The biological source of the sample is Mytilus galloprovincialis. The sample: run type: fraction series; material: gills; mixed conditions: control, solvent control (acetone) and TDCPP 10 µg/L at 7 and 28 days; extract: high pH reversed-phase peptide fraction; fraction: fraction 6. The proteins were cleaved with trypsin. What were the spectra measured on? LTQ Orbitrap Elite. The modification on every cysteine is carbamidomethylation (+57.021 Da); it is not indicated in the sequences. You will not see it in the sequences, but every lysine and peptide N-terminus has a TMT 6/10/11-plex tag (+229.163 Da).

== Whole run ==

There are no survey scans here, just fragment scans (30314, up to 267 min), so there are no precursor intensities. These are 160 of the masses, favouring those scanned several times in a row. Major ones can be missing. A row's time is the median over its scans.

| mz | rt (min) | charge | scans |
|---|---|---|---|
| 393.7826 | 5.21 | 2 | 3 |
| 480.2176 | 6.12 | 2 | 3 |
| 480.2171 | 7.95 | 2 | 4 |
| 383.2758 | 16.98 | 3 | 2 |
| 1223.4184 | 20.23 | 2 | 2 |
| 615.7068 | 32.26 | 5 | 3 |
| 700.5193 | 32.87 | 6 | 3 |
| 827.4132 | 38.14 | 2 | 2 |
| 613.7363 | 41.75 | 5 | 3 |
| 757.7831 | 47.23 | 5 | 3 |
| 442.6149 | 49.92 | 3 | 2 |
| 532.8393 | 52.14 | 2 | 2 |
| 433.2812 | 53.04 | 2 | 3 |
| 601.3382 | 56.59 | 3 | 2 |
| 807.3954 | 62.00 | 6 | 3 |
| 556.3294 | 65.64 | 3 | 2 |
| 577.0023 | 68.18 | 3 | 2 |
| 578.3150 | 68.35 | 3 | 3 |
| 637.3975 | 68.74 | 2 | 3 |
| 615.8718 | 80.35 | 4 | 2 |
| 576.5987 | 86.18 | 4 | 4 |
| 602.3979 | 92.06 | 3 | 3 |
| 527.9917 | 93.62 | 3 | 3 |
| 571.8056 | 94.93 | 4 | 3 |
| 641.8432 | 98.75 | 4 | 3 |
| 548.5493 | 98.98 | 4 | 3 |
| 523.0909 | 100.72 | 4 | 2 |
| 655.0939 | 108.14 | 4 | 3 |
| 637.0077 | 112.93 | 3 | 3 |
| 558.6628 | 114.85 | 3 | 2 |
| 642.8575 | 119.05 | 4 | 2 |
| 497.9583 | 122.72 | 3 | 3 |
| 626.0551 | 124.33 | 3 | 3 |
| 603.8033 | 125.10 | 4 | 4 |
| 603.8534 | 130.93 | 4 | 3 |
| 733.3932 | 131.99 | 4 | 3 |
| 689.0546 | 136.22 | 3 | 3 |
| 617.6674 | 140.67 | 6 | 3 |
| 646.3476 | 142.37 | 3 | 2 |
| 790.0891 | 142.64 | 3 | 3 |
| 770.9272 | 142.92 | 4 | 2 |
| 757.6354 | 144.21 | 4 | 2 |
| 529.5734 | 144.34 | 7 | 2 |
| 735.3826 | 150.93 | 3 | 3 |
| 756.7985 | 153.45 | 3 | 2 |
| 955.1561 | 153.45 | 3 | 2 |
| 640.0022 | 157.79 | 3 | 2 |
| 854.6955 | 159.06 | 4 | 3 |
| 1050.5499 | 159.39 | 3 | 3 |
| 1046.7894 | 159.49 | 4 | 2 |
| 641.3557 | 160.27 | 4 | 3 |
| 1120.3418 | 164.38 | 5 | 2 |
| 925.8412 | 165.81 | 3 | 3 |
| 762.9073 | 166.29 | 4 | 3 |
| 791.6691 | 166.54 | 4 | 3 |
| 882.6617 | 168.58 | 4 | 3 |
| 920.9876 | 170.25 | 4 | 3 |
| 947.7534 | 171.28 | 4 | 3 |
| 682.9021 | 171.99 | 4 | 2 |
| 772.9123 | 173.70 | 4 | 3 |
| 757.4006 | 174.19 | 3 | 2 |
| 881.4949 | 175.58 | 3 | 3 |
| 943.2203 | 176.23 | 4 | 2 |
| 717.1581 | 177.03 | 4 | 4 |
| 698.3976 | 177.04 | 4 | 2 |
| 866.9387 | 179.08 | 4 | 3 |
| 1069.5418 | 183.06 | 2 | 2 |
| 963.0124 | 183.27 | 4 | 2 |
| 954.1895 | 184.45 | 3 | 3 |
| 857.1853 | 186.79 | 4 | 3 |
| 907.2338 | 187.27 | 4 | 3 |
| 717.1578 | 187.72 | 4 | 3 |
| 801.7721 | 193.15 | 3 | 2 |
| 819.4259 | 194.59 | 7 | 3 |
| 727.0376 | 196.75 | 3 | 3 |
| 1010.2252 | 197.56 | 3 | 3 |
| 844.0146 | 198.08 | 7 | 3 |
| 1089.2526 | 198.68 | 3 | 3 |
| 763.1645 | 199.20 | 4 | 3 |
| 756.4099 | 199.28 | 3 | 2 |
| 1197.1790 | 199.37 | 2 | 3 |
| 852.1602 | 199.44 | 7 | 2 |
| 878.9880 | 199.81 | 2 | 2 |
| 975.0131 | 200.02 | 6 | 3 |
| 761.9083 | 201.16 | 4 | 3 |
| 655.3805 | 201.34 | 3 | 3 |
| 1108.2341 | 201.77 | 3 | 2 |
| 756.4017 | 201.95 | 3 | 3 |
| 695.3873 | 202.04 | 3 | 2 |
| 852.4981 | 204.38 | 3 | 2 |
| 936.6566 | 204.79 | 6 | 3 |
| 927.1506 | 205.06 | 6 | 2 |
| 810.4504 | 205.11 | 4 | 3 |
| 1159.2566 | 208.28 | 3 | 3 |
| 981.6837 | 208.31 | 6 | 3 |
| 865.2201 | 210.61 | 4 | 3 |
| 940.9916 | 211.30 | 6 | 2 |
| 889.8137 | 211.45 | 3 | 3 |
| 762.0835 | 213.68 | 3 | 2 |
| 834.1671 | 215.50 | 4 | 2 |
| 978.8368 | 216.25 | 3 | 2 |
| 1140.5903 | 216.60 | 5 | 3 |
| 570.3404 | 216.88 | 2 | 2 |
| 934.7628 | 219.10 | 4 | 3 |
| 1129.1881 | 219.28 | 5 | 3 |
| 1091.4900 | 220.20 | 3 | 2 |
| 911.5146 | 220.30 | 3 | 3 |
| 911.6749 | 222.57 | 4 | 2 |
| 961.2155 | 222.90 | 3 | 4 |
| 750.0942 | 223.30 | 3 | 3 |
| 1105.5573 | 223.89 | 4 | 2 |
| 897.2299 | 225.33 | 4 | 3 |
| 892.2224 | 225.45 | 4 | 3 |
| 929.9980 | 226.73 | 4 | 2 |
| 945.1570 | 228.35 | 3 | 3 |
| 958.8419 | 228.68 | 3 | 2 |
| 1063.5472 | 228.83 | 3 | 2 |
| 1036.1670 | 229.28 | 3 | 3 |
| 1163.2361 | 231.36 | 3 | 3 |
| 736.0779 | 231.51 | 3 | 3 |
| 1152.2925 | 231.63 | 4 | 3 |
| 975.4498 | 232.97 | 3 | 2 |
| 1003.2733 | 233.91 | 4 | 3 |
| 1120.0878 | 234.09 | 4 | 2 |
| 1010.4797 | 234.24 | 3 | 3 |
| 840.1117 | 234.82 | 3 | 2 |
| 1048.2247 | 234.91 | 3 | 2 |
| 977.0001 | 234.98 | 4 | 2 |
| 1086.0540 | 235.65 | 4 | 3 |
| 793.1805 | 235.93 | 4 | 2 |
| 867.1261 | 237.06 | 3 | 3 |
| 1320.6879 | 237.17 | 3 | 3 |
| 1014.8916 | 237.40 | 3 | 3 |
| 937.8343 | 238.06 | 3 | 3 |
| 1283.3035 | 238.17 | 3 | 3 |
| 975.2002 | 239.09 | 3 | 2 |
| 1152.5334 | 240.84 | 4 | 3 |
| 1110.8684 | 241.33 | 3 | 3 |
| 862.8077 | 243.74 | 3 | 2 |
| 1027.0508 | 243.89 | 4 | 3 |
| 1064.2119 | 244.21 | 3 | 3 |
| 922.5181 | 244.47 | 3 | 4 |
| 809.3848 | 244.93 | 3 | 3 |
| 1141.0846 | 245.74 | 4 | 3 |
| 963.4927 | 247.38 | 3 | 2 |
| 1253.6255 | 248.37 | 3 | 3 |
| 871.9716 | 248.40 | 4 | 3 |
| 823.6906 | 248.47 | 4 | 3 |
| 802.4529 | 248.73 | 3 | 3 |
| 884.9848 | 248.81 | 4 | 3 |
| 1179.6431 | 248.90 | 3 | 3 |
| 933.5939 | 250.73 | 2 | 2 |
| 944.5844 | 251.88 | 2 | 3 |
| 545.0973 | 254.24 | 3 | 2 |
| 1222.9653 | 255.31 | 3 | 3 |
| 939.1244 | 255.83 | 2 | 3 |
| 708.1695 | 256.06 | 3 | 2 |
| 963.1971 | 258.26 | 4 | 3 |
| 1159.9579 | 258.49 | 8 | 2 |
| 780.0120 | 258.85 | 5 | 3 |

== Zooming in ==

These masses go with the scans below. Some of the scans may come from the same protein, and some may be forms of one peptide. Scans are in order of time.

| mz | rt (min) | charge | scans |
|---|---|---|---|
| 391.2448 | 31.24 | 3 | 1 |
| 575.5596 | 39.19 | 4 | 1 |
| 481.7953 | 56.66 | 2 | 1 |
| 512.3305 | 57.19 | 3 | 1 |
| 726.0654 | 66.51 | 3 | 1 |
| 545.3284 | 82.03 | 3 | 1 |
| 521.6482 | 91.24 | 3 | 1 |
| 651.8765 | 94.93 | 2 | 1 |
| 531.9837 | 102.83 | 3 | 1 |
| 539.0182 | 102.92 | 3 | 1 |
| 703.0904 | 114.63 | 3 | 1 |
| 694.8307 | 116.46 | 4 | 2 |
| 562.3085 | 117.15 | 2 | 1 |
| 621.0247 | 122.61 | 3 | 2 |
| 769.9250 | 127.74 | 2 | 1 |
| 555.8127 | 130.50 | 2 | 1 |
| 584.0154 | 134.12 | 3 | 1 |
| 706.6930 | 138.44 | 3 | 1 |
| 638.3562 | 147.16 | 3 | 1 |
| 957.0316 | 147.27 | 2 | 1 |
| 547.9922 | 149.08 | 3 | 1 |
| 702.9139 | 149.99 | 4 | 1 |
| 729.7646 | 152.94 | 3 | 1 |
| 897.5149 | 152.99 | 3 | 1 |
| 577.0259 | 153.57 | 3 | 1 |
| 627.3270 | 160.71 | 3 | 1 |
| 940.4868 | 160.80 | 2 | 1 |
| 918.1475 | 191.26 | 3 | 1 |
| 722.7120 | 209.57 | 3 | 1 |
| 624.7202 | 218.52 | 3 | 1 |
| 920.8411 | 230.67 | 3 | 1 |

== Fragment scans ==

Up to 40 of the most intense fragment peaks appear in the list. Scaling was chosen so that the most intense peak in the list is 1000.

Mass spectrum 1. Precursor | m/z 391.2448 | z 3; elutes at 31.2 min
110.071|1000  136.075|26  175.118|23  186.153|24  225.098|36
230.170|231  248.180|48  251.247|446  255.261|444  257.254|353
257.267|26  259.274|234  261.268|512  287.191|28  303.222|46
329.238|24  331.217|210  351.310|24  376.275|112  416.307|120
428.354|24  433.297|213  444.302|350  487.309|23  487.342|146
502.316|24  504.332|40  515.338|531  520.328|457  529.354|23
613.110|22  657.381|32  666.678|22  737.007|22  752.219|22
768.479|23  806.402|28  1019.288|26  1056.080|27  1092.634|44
Fragment ions: {"y1": 376.275, "y2": 433.297, "y3": 520.328, "y4": 657.381, "b1": 331.217, "b2": 444.302, "b3": 515.338, "y3-H2O": 502.316, "a1": 303.222, "a2": 416.307, "a3": 487.342, "internal HS": 225.098, "imm. H": 110.071, "intact tag": 230.170}
Match: TLAHSGK
Estimated probability: 99%
From: Cilia- and flagella-associated protein 299 (MGAL_10B025082, A0A8B6FJS1)

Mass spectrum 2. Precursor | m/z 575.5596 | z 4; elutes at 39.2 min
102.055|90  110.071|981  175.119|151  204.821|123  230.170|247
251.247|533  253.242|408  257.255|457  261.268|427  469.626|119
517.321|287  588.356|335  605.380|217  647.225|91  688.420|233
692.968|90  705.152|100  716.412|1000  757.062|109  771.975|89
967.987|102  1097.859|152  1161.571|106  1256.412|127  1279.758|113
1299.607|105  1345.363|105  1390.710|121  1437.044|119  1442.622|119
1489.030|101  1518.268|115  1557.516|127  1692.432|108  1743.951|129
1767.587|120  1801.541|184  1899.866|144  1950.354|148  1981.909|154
Fragment ions: {"y1": 175.119, "b3": 517.321, "b4": 588.356, "b5": 716.412, "a5": 688.420, "imm. E": 102.055, "imm. H": 110.071, "intact tag": 230.170}
Match: SLSAQHQVTENDNNKR
Estimated probability: 90%
From: Uncharacterized protein (MGAL_10B048308, A0A8B6EZ72)

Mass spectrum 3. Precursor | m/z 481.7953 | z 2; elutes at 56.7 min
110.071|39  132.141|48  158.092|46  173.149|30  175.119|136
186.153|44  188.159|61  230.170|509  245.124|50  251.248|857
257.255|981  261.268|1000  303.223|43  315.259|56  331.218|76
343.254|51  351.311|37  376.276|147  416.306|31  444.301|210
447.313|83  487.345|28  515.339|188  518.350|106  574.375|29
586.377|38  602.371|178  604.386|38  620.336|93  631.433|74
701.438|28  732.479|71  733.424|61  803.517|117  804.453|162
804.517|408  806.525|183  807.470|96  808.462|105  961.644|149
Fragment ions: {"y1": 175.119, "y6": 620.336, "b1": 343.254, "b2": 444.301, "b3": 515.339, "b4": 602.371, "b5": 701.438, "y1-NH3": 158.092, "y2-NH3": 245.124, "a1": 315.259, "a2": 416.306, "a3": 487.345, "a4": 574.375, "intact tag": 230.170}
Match: LTASVSR
Estimated probability: 99%
From: Uncharacterized protein (MGAL_10B074033, A0A8B6GQ25)

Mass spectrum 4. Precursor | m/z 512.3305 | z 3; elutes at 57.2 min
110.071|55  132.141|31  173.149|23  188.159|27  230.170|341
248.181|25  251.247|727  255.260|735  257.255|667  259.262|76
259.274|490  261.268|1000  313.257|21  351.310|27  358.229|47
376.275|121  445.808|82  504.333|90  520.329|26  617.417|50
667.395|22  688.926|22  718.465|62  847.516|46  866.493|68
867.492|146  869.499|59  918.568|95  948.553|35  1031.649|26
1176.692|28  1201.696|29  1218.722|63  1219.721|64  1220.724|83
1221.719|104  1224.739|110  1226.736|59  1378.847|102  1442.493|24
Fragment ions: {"y1": 376.275, "y2": 504.333, "y3": 617.417, "y4": 718.465, "b4": 918.568, "b5": 1031.649, "intact tag": 230.170}
Match: TKETIQK
Estimated probability: 90%
From: Uncharacterized protein (MGAL_10B025639, A0A8B6GPK6)

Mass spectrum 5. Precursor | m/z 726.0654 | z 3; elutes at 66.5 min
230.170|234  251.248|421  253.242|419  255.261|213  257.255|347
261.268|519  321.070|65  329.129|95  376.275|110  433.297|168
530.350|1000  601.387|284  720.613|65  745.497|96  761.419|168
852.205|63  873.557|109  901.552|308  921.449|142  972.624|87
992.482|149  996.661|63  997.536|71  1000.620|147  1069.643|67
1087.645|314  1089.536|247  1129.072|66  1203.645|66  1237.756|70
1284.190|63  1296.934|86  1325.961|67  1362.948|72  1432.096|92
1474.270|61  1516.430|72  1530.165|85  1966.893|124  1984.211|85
Fragment ions: {"y1": 376.275, "y2": 433.297, "y3": 530.350, "y4": 601.387, "y5": 761.419, "y6": 921.449, "y7": 992.482, "y8": 1089.536, "b4": 901.552, "b5": 1000.620, "b6": 1087.645, "b6-H2O": 1069.643, "a3": 745.497, "a4": 873.557, "a5": 972.624, "internal CC": 321.070, "internal PAC": 329.129, "intact tag": 230.170}
Match: KGEQVSPACCAPGK
Estimated probability: 99%
From: Arsenite methyltransferase (MGAL_10B025177, A0A8B6F131)

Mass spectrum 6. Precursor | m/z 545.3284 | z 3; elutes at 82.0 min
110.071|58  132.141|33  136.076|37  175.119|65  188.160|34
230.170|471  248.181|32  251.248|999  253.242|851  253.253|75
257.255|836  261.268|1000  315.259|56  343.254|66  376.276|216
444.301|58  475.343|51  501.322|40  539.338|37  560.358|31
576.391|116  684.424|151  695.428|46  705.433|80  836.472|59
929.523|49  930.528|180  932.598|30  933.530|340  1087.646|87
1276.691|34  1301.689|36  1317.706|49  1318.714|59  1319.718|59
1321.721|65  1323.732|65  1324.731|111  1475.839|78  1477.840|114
Fragment ions: {"y1": 376.276, "y2": 475.343, "y3": 576.391, "y4": 705.433, "y5": 836.472, "y6": 933.530, "b1": 343.254, "b2": 444.301, "b4-NH3": 684.424, "a1": 315.259, "intact tag": 230.170}
Match: LTTRPMETVK
Estimated probability: 99%
From: EF-hand domain-containing protein 1 (MGAL_10B034900, A0A8B6DR40)

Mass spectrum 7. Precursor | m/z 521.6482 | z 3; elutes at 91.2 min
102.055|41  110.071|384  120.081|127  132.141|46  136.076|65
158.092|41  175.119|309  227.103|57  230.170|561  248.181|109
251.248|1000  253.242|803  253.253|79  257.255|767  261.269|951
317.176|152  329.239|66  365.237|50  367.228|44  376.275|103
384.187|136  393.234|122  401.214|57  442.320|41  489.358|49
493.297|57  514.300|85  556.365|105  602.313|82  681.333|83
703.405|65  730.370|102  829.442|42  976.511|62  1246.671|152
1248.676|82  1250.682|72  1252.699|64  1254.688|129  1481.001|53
Fragment ions: {"y1": 175.119, "y3": 401.214, "y4": 514.300, "y6": 730.370, "y7": 829.442, "y8": 976.511, "y1-NH3": 158.092, "y3-NH3": 384.187, "imm. E": 102.055, "imm. F": 120.081, "intact tag": 230.170}
Match: KFVSELPER
Estimated probability: 90%
From: ABC-type glutathione-S-conjugate transporter (MGAL_10B069087, A0A8B6BQI9)

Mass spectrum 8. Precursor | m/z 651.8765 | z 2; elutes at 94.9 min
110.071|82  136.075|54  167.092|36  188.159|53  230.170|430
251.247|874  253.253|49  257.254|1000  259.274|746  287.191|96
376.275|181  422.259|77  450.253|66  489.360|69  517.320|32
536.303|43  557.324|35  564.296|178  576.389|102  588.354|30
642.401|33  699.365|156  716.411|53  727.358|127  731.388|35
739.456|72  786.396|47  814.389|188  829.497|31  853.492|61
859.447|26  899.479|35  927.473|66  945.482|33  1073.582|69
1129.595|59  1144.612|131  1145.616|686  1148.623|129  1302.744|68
Fragment ions: {"y1": 376.275, "y2": 489.360, "y3": 576.389, "y4": 739.456, "y5": 853.492, "b1": 287.191, "b2": 450.253, "b3": 564.296, "b4": 727.358, "b5": 814.389, "b6": 927.473, "a2": 422.259, "a3": 536.303, "a4": 699.365, "a5": 786.396, "a6": 899.479, "parent": 1302.744, "imm. Y": 136.075, "intact tag": 230.170}
Match: GYNYSLK
Estimated probability: 99%
From: Fibrinogen C-terminal domain-containing protein (MGAL_10B038501, A0A8B6G6L1)

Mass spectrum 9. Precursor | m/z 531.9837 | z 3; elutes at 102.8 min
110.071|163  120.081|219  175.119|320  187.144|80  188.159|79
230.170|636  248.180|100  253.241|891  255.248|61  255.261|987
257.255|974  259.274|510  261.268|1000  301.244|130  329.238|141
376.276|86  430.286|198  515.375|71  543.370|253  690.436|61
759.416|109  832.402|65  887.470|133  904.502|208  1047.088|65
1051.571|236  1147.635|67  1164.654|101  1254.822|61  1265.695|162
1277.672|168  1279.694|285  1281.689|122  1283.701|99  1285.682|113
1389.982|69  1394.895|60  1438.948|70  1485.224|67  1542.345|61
Fragment ions: {"y1": 175.119, "y6": 904.502, "y7": 1051.571, "y8": 1164.654, "y9": 1265.695, "b1": 329.238, "b2": 430.286, "b3": 543.370, "b4": 690.436, "y4-NH3": 759.416, "y6-NH3": 887.470, "y8-NH3": 1147.635, "a1": 301.244, "a3": 515.375, "imm. F": 120.081, "intact tag": 230.170}
Match: VTLFGAEKDR
Estimated probability: 90%
From: Uncharacterized protein (MGAL_10B048308, A0A8B6EZ72)

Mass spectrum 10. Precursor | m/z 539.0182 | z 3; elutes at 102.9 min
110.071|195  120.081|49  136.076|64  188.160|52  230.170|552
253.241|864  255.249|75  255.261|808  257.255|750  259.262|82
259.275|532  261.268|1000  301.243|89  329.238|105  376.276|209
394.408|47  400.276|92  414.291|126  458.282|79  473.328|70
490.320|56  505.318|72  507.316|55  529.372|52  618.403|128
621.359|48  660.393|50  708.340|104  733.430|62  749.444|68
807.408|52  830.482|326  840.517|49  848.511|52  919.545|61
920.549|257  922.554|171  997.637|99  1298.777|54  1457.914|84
Fragment ions: {"y1": 376.276, "y2": 505.318, "y3": 618.403, "y4": 733.430, "y5": 830.482, "b1": 329.238, "b5": 997.637, "b5-H2O(2+)": 490.320, "a1": 301.243, "intact tag": 230.170}
Match: VKVPDIEK
Estimated probability: 90%
From: Thioredoxin domain-containing protein (MGAL_10B036337, A0A8B6BLQ8)

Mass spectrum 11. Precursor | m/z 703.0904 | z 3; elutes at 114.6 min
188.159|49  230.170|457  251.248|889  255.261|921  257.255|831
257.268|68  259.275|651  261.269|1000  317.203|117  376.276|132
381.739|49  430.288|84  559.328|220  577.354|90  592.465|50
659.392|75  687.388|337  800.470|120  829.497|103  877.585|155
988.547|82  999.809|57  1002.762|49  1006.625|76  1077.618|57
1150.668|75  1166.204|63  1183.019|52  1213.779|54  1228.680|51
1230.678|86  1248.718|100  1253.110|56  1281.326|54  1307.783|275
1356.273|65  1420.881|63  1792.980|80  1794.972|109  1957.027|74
Fragment ions: {"y1": 376.276, "y4": 877.585, "y5": 1006.625, "y8": 1307.783, "y9": 1420.881, "b1": 317.203, "b2": 430.288, "b3": 559.328, "b4": 687.388, "b5": 800.470, "b7": 988.547, "b9": 1230.678, "a4": 659.392, "intact tag": 230.170}
Match: SLEQISTLESGKK
Estimated probability: 99%
From: Uncharacterized protein (MGAL_10B048308, A0A8B6EZ72)

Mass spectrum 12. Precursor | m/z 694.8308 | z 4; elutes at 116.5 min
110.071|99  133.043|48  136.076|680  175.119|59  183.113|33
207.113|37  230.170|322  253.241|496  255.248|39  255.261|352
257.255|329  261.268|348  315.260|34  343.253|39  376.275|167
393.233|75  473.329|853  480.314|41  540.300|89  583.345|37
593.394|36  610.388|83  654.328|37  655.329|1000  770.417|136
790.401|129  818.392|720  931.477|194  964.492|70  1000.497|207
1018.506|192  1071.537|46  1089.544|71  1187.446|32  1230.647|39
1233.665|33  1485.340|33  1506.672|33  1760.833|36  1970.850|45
Fragment ions: {"y1": 376.275, "y2": 473.329, "y3": 610.388, "y4": 770.417, "y6": 964.492, "b1": 393.233, "b2": 540.300, "b3": 655.329, "b4": 818.392, "b5": 931.477, "b6": 1018.506, "b7": 1089.544, "b6-H2O": 1000.497, "b7-H2O": 1071.537, "a4": 790.401, "imm. H": 110.071, "imm. C(cam)": 133.043, "imm. Y": 136.076, "intact tag": 230.170}
Match: YFDYLSAYSACNQGHCHPK
Estimated probability: 99%
From: Ornithine aminotransferase (MGAL_10B065576, A0A8B6GMH2)

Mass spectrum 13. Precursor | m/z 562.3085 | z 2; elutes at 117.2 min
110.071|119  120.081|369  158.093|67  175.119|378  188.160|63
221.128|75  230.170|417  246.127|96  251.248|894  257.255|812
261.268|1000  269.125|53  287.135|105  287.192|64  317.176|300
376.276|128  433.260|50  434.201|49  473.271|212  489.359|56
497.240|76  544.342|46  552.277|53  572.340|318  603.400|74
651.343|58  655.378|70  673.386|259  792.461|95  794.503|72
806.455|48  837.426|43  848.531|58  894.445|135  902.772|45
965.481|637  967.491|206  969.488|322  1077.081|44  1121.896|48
Fragment ions: {"y1": 175.119, "y4": 552.277, "y5": 651.343, "y6": 837.426, "b1": 287.192, "b2": 473.271, "b3": 572.340, "b4": 673.386, "y1-NH3": 158.093, "y2-NH3": 287.135, "y3-NH3": 434.201, "b4-H2O": 655.378, "a3": 544.342, "imm. F": 120.081, "intact tag": 230.170}
Match: GWVTFER
Estimated probability: 99%
From: Serrate RNA effector molecule homolog (MGAL_10B021945, A0A8B6DIC8)

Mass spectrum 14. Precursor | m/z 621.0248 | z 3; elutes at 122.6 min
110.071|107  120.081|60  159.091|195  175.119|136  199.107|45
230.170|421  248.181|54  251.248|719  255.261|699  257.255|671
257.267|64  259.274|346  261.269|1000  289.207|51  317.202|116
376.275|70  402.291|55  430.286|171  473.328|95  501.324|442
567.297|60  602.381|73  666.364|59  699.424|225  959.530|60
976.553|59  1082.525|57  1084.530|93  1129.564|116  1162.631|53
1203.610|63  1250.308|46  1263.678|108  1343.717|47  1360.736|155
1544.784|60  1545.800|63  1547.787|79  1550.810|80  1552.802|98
Fragment ions: {"y1": 175.119, "y6": 976.553, "y7": 1162.631, "y8": 1263.678, "y9": 1360.736, "b1": 317.202, "b2": 430.286, "b3": 501.324, "b5": 699.424, "b8": 1129.564, "y3-NH3": 602.381, "y6-NH3": 959.530, "y9-NH3": 1343.717, "a1": 289.207, "a2": 402.291, "a3": 473.328, "imm. W": 159.091, "intact tag": 230.170}
Match: SLAPTWEDLSKR
Estimated probability: 99%
From: Thioredoxin domain-containing protein 5 (MGAL_10B041593, A0A8B6BT38)

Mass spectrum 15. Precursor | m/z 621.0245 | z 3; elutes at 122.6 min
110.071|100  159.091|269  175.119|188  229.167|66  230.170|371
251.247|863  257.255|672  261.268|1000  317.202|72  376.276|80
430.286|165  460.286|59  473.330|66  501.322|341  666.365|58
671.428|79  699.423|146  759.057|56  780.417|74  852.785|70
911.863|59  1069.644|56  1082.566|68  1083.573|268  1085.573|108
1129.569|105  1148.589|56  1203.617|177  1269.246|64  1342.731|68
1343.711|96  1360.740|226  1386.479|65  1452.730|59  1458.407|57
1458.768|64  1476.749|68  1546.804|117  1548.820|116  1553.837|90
The same precursor as scan 14 and at about the same time. The peaks in common include scan 14's b1, b2, b3, b5, b8, y1 and y9.
Fragment ions: {"y1": 175.119, "y9": 1360.740, "b1": 317.202, "b2": 430.286, "b3": 501.322, "b5": 699.423, "b8": 1129.569, "y9-H2O": 1342.731, "y9-NH3": 1343.711, "a3": 473.330, "a5": 671.428, "imm. W": 159.091, "intact tag": 230.170}
Match: SLAPTWEDLSKR
Estimated probability: 99%
From: Thioredoxin domain-containing protein 5 (MGAL_10B041593, A0A8B6BT38)

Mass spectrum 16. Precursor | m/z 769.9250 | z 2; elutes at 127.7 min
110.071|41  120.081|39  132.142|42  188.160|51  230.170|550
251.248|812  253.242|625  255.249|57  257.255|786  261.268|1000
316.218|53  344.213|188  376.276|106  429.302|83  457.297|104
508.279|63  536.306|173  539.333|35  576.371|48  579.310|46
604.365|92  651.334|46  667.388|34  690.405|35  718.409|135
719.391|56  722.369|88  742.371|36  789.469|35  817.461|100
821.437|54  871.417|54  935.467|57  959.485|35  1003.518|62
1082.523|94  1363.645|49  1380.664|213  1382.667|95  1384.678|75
Fragment ions: {"y1": 376.276, "y2": 536.306, "y3": 651.334, "y4": 722.369, "y5": 821.437, "b1": 344.213, "b2": 457.297, "b3": 604.365, "b4": 718.409, "a1": 316.218, "a2": 429.302, "a3": 576.371, "imm. F": 120.081, "intact tag": 230.170}
Match: NLFNVADCK
Estimated probability: 99%
From: Eukaryotic translation initiation factor 3 subunit B (MGAL_10B008945, A0A8B6GEQ8)

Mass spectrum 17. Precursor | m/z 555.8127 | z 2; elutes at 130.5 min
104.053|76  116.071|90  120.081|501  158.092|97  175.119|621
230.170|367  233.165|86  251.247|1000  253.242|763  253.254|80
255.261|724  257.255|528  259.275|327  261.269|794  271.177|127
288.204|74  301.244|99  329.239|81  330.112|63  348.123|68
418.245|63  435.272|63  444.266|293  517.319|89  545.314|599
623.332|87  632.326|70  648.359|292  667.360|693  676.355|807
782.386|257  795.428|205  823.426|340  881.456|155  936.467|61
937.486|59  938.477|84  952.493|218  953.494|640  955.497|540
Fragment ions: {"y1": 175.119, "y2": 288.204, "y3": 435.272, "y5": 667.360, "y6": 782.386, "b1": 329.239, "b2": 444.266, "b3": 545.314, "b4": 676.355, "b5": 823.426, "y1-NH3": 158.092, "y2-NH3": 271.177, "y3-NH3": 418.245, "a1": 301.244, "a3": 517.319, "a4": 648.359, "a5": 795.428, "internal DTM-H2O": 330.112, "internal DTM": 348.123, "imm. M": 104.053, "imm. F": 120.081, "intact tag": 230.170}
Match: VDTMFLR
Estimated probability: 99%
From: EF-hand domain-containing protein 1 (MGAL_10B034900, A0A8B6DR40)

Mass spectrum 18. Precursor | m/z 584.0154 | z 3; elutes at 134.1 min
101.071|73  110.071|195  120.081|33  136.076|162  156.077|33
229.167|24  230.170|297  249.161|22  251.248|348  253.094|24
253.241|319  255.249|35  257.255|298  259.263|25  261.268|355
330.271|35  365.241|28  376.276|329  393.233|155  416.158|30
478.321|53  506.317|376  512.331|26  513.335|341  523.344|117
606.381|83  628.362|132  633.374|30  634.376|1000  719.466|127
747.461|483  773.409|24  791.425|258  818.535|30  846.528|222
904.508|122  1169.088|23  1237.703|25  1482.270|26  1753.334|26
Fragment ions: {"y1": 376.276, "y2": 513.335, "y3": 628.362, "y4": 791.425, "y5": 904.508, "b1": 393.233, "b2": 506.317, "b3": 634.376, "b4": 747.461, "b5": 846.528, "b8": 1237.703, "y4-H2O": 773.409, "a1": 365.241, "a2": 478.321, "a3": 606.381, "a4": 719.466, "a5": 818.535, "internal DH": 253.094, "internal YDH": 416.158, "imm. Q": 101.071, "imm. H": 110.071, "imm. Y": 136.076, "intact tag": 230.170}
Match: YIQIVIYDHK
Estimated probability: 99%
From: Cilia- and flagella-associated protein 299 (MGAL_10B025082, A0A8B6FJS1)

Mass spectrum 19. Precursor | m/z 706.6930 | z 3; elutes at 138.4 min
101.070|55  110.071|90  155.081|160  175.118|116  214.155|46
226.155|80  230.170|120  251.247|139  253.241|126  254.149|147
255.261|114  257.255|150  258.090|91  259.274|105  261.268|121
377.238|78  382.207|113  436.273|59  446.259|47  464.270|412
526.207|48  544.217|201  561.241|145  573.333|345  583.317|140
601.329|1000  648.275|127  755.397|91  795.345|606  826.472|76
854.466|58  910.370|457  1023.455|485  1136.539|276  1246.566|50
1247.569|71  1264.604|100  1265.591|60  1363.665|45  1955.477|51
Fragment ions: {"y1": 175.118, "y4": 561.241, "y5": 648.275, "y6": 795.345, "y7": 910.370, "y8": 1023.455, "y9": 1136.539, "y10": 1264.604, "y11": 1363.665, "b1": 377.238, "b2": 464.270, "b3": 601.329, "b5": 755.397, "b6": 854.466, "y4-NH3": 544.217, "y10-NH3": 1247.569, "b2-H2O": 446.259, "b3-H2O": 583.317, "a2": 436.273, "a3": 573.333, "a6": 826.472, "internal PG": 155.081, "internal PGV": 254.149, "internal PC": 258.090, "internal PGVQ": 382.207, "imm. Q": 101.070, "imm. H": 110.071, "intact tag": 230.170}
Match: FSHPGVQLIDFSPCER
Estimated probability: 99%
From: Eukaryotic translation initiation factor 3 subunit B (MGAL_10B008945, A0A8B6GEQ8)

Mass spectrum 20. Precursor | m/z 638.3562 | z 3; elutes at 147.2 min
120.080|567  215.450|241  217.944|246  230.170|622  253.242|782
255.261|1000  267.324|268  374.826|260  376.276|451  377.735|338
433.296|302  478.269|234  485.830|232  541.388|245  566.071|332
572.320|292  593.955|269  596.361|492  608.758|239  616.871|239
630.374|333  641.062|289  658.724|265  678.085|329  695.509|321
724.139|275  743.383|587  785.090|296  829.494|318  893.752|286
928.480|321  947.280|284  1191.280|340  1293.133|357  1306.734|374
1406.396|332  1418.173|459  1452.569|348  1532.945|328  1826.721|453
Fragment ions: {"y1": 376.276, "y2": 433.296, "y3": 596.361, "b3": 572.320, "b5": 743.383, "imm. F": 120.080, "intact tag": 230.170}
Match: DLNNGINVTFYGK
Estimated probability: 90%
From: EF-hand domain-containing protein 1 (MGAL_10B034900, A0A8B6DR40)

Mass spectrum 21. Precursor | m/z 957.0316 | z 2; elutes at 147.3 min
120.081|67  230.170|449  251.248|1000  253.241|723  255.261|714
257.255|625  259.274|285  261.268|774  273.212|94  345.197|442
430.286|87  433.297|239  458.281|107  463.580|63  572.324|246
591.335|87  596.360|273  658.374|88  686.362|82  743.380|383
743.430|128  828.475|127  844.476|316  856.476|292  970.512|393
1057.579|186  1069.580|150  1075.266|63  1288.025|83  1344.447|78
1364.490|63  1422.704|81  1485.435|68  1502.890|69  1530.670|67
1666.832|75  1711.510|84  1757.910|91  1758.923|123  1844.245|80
Same neutral mass as scan 20, at another charge and at about the same time. Recurring here: that scan's b3, b5, y2 and y3.
Fragment ions: {"y2": 433.297, "y3": 596.360, "y4": 743.430, "y5": 844.476, "y7": 1057.579, "b1": 345.197, "b2": 458.281, "b3": 572.324, "b4": 686.362, "b5": 743.380, "b6": 856.476, "b7": 970.512, "b8": 1069.580, "a2": 430.286, "a4": 658.374, "a6": 828.475, "imm. F": 120.081, "intact tag": 230.170}
Match: DLNNGINVTFYGK
Estimated probability: 99%
From: EF-hand domain-containing protein 1 (MGAL_10B034900, A0A8B6DR40)

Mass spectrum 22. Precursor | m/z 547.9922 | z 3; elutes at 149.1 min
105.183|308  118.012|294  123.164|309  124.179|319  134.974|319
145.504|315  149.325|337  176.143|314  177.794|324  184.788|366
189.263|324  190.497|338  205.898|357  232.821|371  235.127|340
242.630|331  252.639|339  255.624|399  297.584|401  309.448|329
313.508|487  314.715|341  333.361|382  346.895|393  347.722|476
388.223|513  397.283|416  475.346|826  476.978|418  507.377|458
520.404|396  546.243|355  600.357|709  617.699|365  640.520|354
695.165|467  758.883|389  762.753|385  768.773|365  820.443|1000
Fragment ions: {"y2": 475.346, "b4": 600.357, "b6": 820.443}
Match: AAIDYGVTFVK
Estimated probability: 90%
From: Thioredoxin domain-containing protein 5 (MGAL_10B041593, A0A8B6BT38)

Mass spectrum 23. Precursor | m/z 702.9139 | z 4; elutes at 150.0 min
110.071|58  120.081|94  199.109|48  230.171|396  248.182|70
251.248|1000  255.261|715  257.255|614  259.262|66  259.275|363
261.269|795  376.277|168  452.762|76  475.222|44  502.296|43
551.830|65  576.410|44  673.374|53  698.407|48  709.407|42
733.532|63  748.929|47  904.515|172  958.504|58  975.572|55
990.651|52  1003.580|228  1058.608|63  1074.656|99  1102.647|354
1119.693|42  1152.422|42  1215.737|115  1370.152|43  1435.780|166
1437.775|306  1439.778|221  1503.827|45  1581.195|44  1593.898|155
Fragment ions: {"y1": 376.277, "y2": 733.532, "y4": 990.651, "y5": 1119.693, "y7(2+)": 698.407, "y8(2+)": 748.929, "y9": 1593.898, "b4": 904.515, "b4(2+)": 452.762, "b5": 1003.580, "b5(2+)": 502.296, "b6": 1102.647, "b6(2+)": 551.830, "b7": 1215.737, "a6": 1074.656, "internal PTFE": 475.222, "imm. F": 120.081, "intact tag": 230.171}
Match: DKSDVVIPTFEEAWKK
Estimated probability: 99%
From: ABC-type glutathione-S-conjugate transporter (MGAL_10B069087, A0A8B6BQI9)

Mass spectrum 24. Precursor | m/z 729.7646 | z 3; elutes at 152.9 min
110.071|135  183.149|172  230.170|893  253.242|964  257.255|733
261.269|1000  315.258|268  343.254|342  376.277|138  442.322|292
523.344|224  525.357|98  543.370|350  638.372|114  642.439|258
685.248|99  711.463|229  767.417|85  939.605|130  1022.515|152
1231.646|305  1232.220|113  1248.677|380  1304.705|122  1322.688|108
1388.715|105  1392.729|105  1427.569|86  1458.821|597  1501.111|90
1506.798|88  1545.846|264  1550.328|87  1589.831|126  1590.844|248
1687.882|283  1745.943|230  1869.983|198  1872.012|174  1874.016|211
Fragment ions: {"y1": 376.277, "y2": 523.344, "y3": 638.372, "y4": 767.417, "y8": 1248.677, "y10": 1458.821, "y11": 1545.846, "b1": 343.254, "b2": 442.322, "b3": 543.370, "b4": 642.439, "b7": 939.605, "y8-NH3": 1231.646, "b3-H2O": 525.357, "b5-H2O": 711.463, "a1": 315.258, "intact tag": 230.170}
Match: LVTVSPIPIDREDFK
Estimated probability: 99%
From: Arsenite methyltransferase (MGAL_10B025177, A0A8B6F131)

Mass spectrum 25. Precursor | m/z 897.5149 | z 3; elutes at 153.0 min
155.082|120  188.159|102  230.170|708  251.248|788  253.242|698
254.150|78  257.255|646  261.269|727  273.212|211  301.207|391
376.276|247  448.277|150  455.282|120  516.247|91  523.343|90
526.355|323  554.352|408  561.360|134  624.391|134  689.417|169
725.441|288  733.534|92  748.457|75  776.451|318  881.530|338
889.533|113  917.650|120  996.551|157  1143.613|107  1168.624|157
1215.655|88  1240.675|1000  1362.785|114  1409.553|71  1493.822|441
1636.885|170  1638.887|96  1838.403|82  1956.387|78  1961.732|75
Fragment ions: {"y1": 376.276, "y2": 733.534, "y4": 917.650, "y8": 1362.785, "b1": 301.207, "b2": 448.277, "b3": 561.360, "b4": 689.417, "b5": 776.451, "b6": 889.533, "b9": 1215.655, "a1": 273.212, "a5": 748.457, "intact tag": 230.170}
Match: AFLQSLPDNISDQDAIKK
Estimated probability: 99%
From: Serrate RNA effector molecule homolog (MGAL_10B021945, A0A8B6DIC8)

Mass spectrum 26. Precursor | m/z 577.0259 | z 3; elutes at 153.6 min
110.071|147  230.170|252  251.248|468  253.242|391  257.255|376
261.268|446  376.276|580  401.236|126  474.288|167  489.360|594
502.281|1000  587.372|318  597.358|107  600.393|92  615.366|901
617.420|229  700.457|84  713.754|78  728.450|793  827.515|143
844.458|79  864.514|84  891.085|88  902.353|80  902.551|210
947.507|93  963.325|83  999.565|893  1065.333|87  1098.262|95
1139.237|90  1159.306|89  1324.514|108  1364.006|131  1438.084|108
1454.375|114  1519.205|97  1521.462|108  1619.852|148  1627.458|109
Fragment ions: {"y1": 376.276, "y2": 489.360, "y3": 617.420, "y6": 902.551, "b2": 401.236, "b3": 502.281, "b4": 615.366, "b5": 728.450, "b6": 827.515, "b8": 999.565, "y3-NH3": 600.393, "b4-H2O": 597.358, "a3": 474.288, "a4": 587.372, "a5": 700.457, "intact tag": 230.170}
Match: GNTILVGDLQLK
Estimated probability: 99%
From: Uncharacterized protein (MGAL_10B048308, A0A8B6EZ72)

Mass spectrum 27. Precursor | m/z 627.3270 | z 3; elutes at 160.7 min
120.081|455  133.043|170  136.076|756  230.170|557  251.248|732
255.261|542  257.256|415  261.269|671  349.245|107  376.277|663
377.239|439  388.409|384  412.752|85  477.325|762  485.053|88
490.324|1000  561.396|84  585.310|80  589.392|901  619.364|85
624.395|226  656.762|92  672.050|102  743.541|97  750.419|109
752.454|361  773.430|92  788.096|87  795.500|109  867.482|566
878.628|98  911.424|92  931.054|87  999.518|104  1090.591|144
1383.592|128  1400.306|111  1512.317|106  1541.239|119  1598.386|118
Fragment ions: {"y1": 376.277, "y2": 477.325, "y3": 624.395, "b1": 377.239, "b2": 490.324, "b3": 589.392, "b4": 752.454, "b5": 867.482, "a1": 349.245, "a3": 561.396, "imm. F": 120.081, "imm. C(cam)": 133.043, "imm. Y": 136.076, "intact tag": 230.170}
Match: FLVYDCDNFTK
Estimated probability: 99%
From: EF-hand domain-containing protein 1 (MGAL_10B034900, A0A8B6DR40)

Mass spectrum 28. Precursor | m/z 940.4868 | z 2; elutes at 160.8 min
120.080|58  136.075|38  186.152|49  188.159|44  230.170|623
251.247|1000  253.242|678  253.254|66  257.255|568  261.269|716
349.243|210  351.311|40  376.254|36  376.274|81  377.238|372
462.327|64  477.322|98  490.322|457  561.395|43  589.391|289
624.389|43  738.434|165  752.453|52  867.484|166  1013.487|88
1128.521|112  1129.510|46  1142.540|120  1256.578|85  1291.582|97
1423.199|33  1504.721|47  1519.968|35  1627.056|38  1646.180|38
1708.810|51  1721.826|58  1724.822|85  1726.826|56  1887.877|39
The same neutral mass as scan 27, at another charge and at about the same time. The peaks in common include scan 27's b1, b2, b3, b4, b5, y1, y2 and y3.
Fragment ions: {"y1": 376.274, "y2": 477.322, "y3": 624.389, "y4": 738.434, "y6": 1013.487, "y7": 1128.521, "y8": 1291.582, "b1": 377.238, "b2": 490.322, "b3": 589.391, "b4": 752.453, "b5": 867.484, "b7": 1142.540, "b8": 1256.578, "a1": 349.243, "a2": 462.327, "a3": 561.395, "imm. F": 120.080, "imm. Y": 136.075, "intact tag": 230.170}
Match: FLVYDCDNFTK
Estimated probability: 99%
From: EF-hand domain-containing protein 1 (MGAL_10B034900, A0A8B6DR40)

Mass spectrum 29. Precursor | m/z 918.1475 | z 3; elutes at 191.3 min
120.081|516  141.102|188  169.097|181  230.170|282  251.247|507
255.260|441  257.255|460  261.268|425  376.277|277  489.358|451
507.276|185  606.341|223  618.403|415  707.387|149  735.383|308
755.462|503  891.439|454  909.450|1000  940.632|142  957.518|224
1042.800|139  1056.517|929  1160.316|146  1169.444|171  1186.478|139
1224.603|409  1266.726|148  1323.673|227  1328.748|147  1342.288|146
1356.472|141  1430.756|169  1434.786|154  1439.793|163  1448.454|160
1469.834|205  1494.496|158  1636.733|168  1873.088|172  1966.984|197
Fragment ions: {"y1": 376.277, "y2": 489.358, "y3": 618.403, "y4": 755.462, "y6": 957.518, "b2": 507.276, "b3": 606.341, "b4": 735.383, "b6": 909.450, "b7": 1056.517, "b9": 1224.603, "b10": 1323.673, "b6-H2O": 891.439, "a4": 707.387, "internal PA-CO": 141.102, "internal PA": 169.097, "imm. F": 120.081, "intact tag": 230.170}
Match: YNVESSFPAVVMELSDHEIK
Estimated probability: 99%
From: EF-hand domain-containing protein 1 (MGAL_10B034900, A0A8B6DR40)

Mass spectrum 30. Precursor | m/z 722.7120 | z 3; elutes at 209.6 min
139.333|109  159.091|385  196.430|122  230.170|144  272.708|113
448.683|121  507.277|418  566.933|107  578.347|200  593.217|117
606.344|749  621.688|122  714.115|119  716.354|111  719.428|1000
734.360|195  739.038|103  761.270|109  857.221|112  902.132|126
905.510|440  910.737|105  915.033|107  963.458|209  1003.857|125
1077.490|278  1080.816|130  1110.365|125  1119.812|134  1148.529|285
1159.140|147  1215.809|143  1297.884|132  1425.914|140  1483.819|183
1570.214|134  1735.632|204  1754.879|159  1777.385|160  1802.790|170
Fragment ions: {"y6": 734.360, "y9": 1077.490, "y10": 1148.529, "b2": 507.277, "b3": 606.344, "b4": 719.428, "b5": 905.510, "y6-H2O": 716.354, "a3": 578.347, "imm. W": 159.091, "intact tag": 230.170}
Match: YNVLWIADEVQTGLCR
Estimated probability: 90%
From: Ornithine aminotransferase (MGAL_10B065576, A0A8B6GMH2)

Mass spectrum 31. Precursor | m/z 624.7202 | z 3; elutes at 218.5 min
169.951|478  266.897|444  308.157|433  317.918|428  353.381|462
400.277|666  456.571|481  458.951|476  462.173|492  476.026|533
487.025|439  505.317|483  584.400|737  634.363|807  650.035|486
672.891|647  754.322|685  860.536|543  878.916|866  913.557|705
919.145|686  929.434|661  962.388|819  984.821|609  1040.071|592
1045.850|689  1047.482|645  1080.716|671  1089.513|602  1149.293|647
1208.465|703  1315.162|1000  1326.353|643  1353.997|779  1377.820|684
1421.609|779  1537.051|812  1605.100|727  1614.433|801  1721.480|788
Fragment ions: {"y2": 505.317, "y3": 634.363, "y5": 860.536, "b2": 400.277, "b4": 584.400, "b7": 913.557}
Match: VAIASLEVLLEEK
Estimated probability: 99%
From: Ornithine aminotransferase (MGAL_10B065576, A0A8B6GMH2)

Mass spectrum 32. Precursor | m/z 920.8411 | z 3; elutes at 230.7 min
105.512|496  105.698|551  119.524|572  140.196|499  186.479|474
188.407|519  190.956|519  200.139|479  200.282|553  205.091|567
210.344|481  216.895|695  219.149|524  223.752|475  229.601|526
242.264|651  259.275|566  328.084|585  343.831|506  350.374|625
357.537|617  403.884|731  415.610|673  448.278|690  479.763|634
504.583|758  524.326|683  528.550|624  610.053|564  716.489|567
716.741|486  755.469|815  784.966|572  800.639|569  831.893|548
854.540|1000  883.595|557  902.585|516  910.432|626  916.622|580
Fragment ions: {"y4": 716.489, "y6": 902.585, "b2": 448.278, "b5": 755.469, "b6": 854.540}
Match: FAPPLVMNEEQLMESVNIIK
Estimated probability: 90%
From: Ornithine aminotransferase (MGAL_10B065576, A0A8B6GMH2)

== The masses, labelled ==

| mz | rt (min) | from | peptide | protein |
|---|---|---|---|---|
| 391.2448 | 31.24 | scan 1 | TLAHSGK | Cilia- and flagella-associated protein 299 (A0A8B6FJS1) |
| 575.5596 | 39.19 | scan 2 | SLSAQHQVTENDNNKR | Uncharacterized protein (A0A8B6EZ72) |
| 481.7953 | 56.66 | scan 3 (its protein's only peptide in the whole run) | LTASVSR | Uncharacterized protein (A0A8B6GQ25) (rests on one peptide) |
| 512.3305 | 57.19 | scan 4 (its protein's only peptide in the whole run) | TKETIQK | Uncharacterized protein (A0A8B6GPK6) (rests on one peptide) |
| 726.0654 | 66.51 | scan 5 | KGEQVSPACCAPGK | Arsenite methyltransferase (A0A8B6F131) |
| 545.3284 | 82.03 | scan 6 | LTTRPMETVK | EF-hand domain-containing protein 1 (A0A8B6DR40) |
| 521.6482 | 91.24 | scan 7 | KFVSELPER | ABC-type glutathione-S-conjugate transporter (A0A8B6BQI9) |
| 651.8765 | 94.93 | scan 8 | GYNYSLK | Fibrinogen C-terminal domain-containing protein (A0A8B6G6L1) |
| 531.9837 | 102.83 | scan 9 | VTLFGAEKDR | Uncharacterized protein (A0A8B6EZ72) |
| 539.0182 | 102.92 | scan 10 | VKVPDIEK | Thioredoxin domain-containing protein (A0A8B6BLQ8) |
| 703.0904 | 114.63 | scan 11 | SLEQISTLESGKK | Uncharacterized protein (A0A8B6EZ72) |
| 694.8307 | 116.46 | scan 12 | YFDYLSAYSACNQGHCHPK | Ornithine aminotransferase (A0A8B6GMH2) |
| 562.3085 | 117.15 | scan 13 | GWVTFER | Serrate RNA effector molecule homolog (A0A8B6DIC8) |
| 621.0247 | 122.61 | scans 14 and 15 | SLAPTWEDLSKR | Thioredoxin domain-containing protein 5 (A0A8B6BT38) |
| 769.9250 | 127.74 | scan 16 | NLFNVADCK | Eukaryotic translation initiation factor 3 subunit B (A0A8B6GEQ8) |
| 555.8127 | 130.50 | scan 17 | VDTMFLR | EF-hand domain-containing protein 1 (A0A8B6DR40) |
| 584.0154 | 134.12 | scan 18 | YIQIVIYDHK | Cilia- and flagella-associated protein 299 (A0A8B6FJS1) |
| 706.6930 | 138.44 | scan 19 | FSHPGVQLIDFSPCER | Eukaryotic translation initiation factor 3 subunit B (A0A8B6GEQ8) |
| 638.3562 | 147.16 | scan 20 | DLNNGINVTFYGK | EF-hand domain-containing protein 1 (A0A8B6DR40) |
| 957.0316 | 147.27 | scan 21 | DLNNGINVTFYGK | EF-hand domain-containing protein 1 (A0A8B6DR40) |
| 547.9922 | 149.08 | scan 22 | AAIDYGVTFVK | Thioredoxin domain-containing protein 5 (A0A8B6BT38) |
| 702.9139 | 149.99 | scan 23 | DKSDVVIPTFEEAWKK | ABC-type glutathione-S-conjugate transporter (A0A8B6BQI9) |
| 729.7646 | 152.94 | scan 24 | LVTVSPIPIDREDFK | Arsenite methyltransferase (A0A8B6F131) |
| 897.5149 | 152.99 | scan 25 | AFLQSLPDNISDQDAIKK | Serrate RNA effector molecule homolog (A0A8B6DIC8) |
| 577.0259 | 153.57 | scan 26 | GNTILVGDLQLK | Uncharacterized protein (A0A8B6EZ72) |
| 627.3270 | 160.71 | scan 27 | FLVYDCDNFTK | EF-hand domain-containing protein 1 (A0A8B6DR40) |
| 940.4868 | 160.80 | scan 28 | FLVYDCDNFTK | EF-hand domain-containing protein 1 (A0A8B6DR40) |
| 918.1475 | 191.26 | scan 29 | YNVESSFPAVVMELSDHEIK | EF-hand domain-containing protein 1 (A0A8B6DR40) |
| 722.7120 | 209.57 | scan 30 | YNVLWIADEVQTGLCR | Ornithine aminotransferase (A0A8B6GMH2) |
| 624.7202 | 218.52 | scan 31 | VAIASLEVLLEEK | Ornithine aminotransferase (A0A8B6GMH2) |
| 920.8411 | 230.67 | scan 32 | FAPPLVMNEEQLMESVNIIK | Ornithine aminotransferase (A0A8B6GMH2) |

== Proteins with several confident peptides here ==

- Scans 1 and 18: 2 peptides of Cilia- and flagella-associated protein 299 (MGAL_10B025082, A0A8B6FJS1). These scans cover residues 81-87 and 219-228 of its 233 residues.
- Scans 2, 9, 11 and 26: 4 peptides of Uncharacterized protein (MGAL_10B048308, A0A8B6EZ72). These scans cover residues 257-268, 313-328, 458-467 and 552-564 of its 589 residues.
- Scans 5 and 24: 2 peptides of Arsenite methyltransferase (MGAL_10B025177, A0A8B6F131). These scans cover residues 231-245 and 350-363 of its 364 residues.
- Scans 6, 17, 20, 21, 27, 28 and 29: 5 peptides of EF-hand domain-containing protein 1 (MGAL_10B034900, A0A8B6DR40). These scans cover residues 1317-1329, 1454-1473, 1494-1504, 1687-1696 and 1731-1737 of its 1794 residues.
- Scans 7 and 23: 2 peptides of ABC-type glutathione-S-conjugate transporter (MGAL_10B069087, A0A8B6BQI9). These scans cover residues 246-261 and 1436-1444 of its 1456 residues.
- Scans 12, 30, 31 and 32: 4 peptides of Ornithine aminotransferase (MGAL_10B065576, A0A8B6GMH2). These scans cover residues 72-90, 250-265, 326-338 and 406-425 of its 432 residues.
- Scans 13 and 25: 2 peptides of Serrate RNA effector molecule homolog (MGAL_10B021945, A0A8B6DIC8). These scans cover residues 140-157 and 476-482 of its 892 residues.
- Scans 14, 15 and 22: 2 peptides of Thioredoxin domain-containing protein 5 (MGAL_10B041593, A0A8B6BT38). These scans cover residues 291-301 and 436-447 of its 517 residues.
- Scans 16 and 19: 2 peptides of Eukaryotic translation initiation factor 3 subunit B (MGAL_10B008945, A0A8B6GEQ8). These scans cover residues 251-266 and 383-391 of its 694 residues.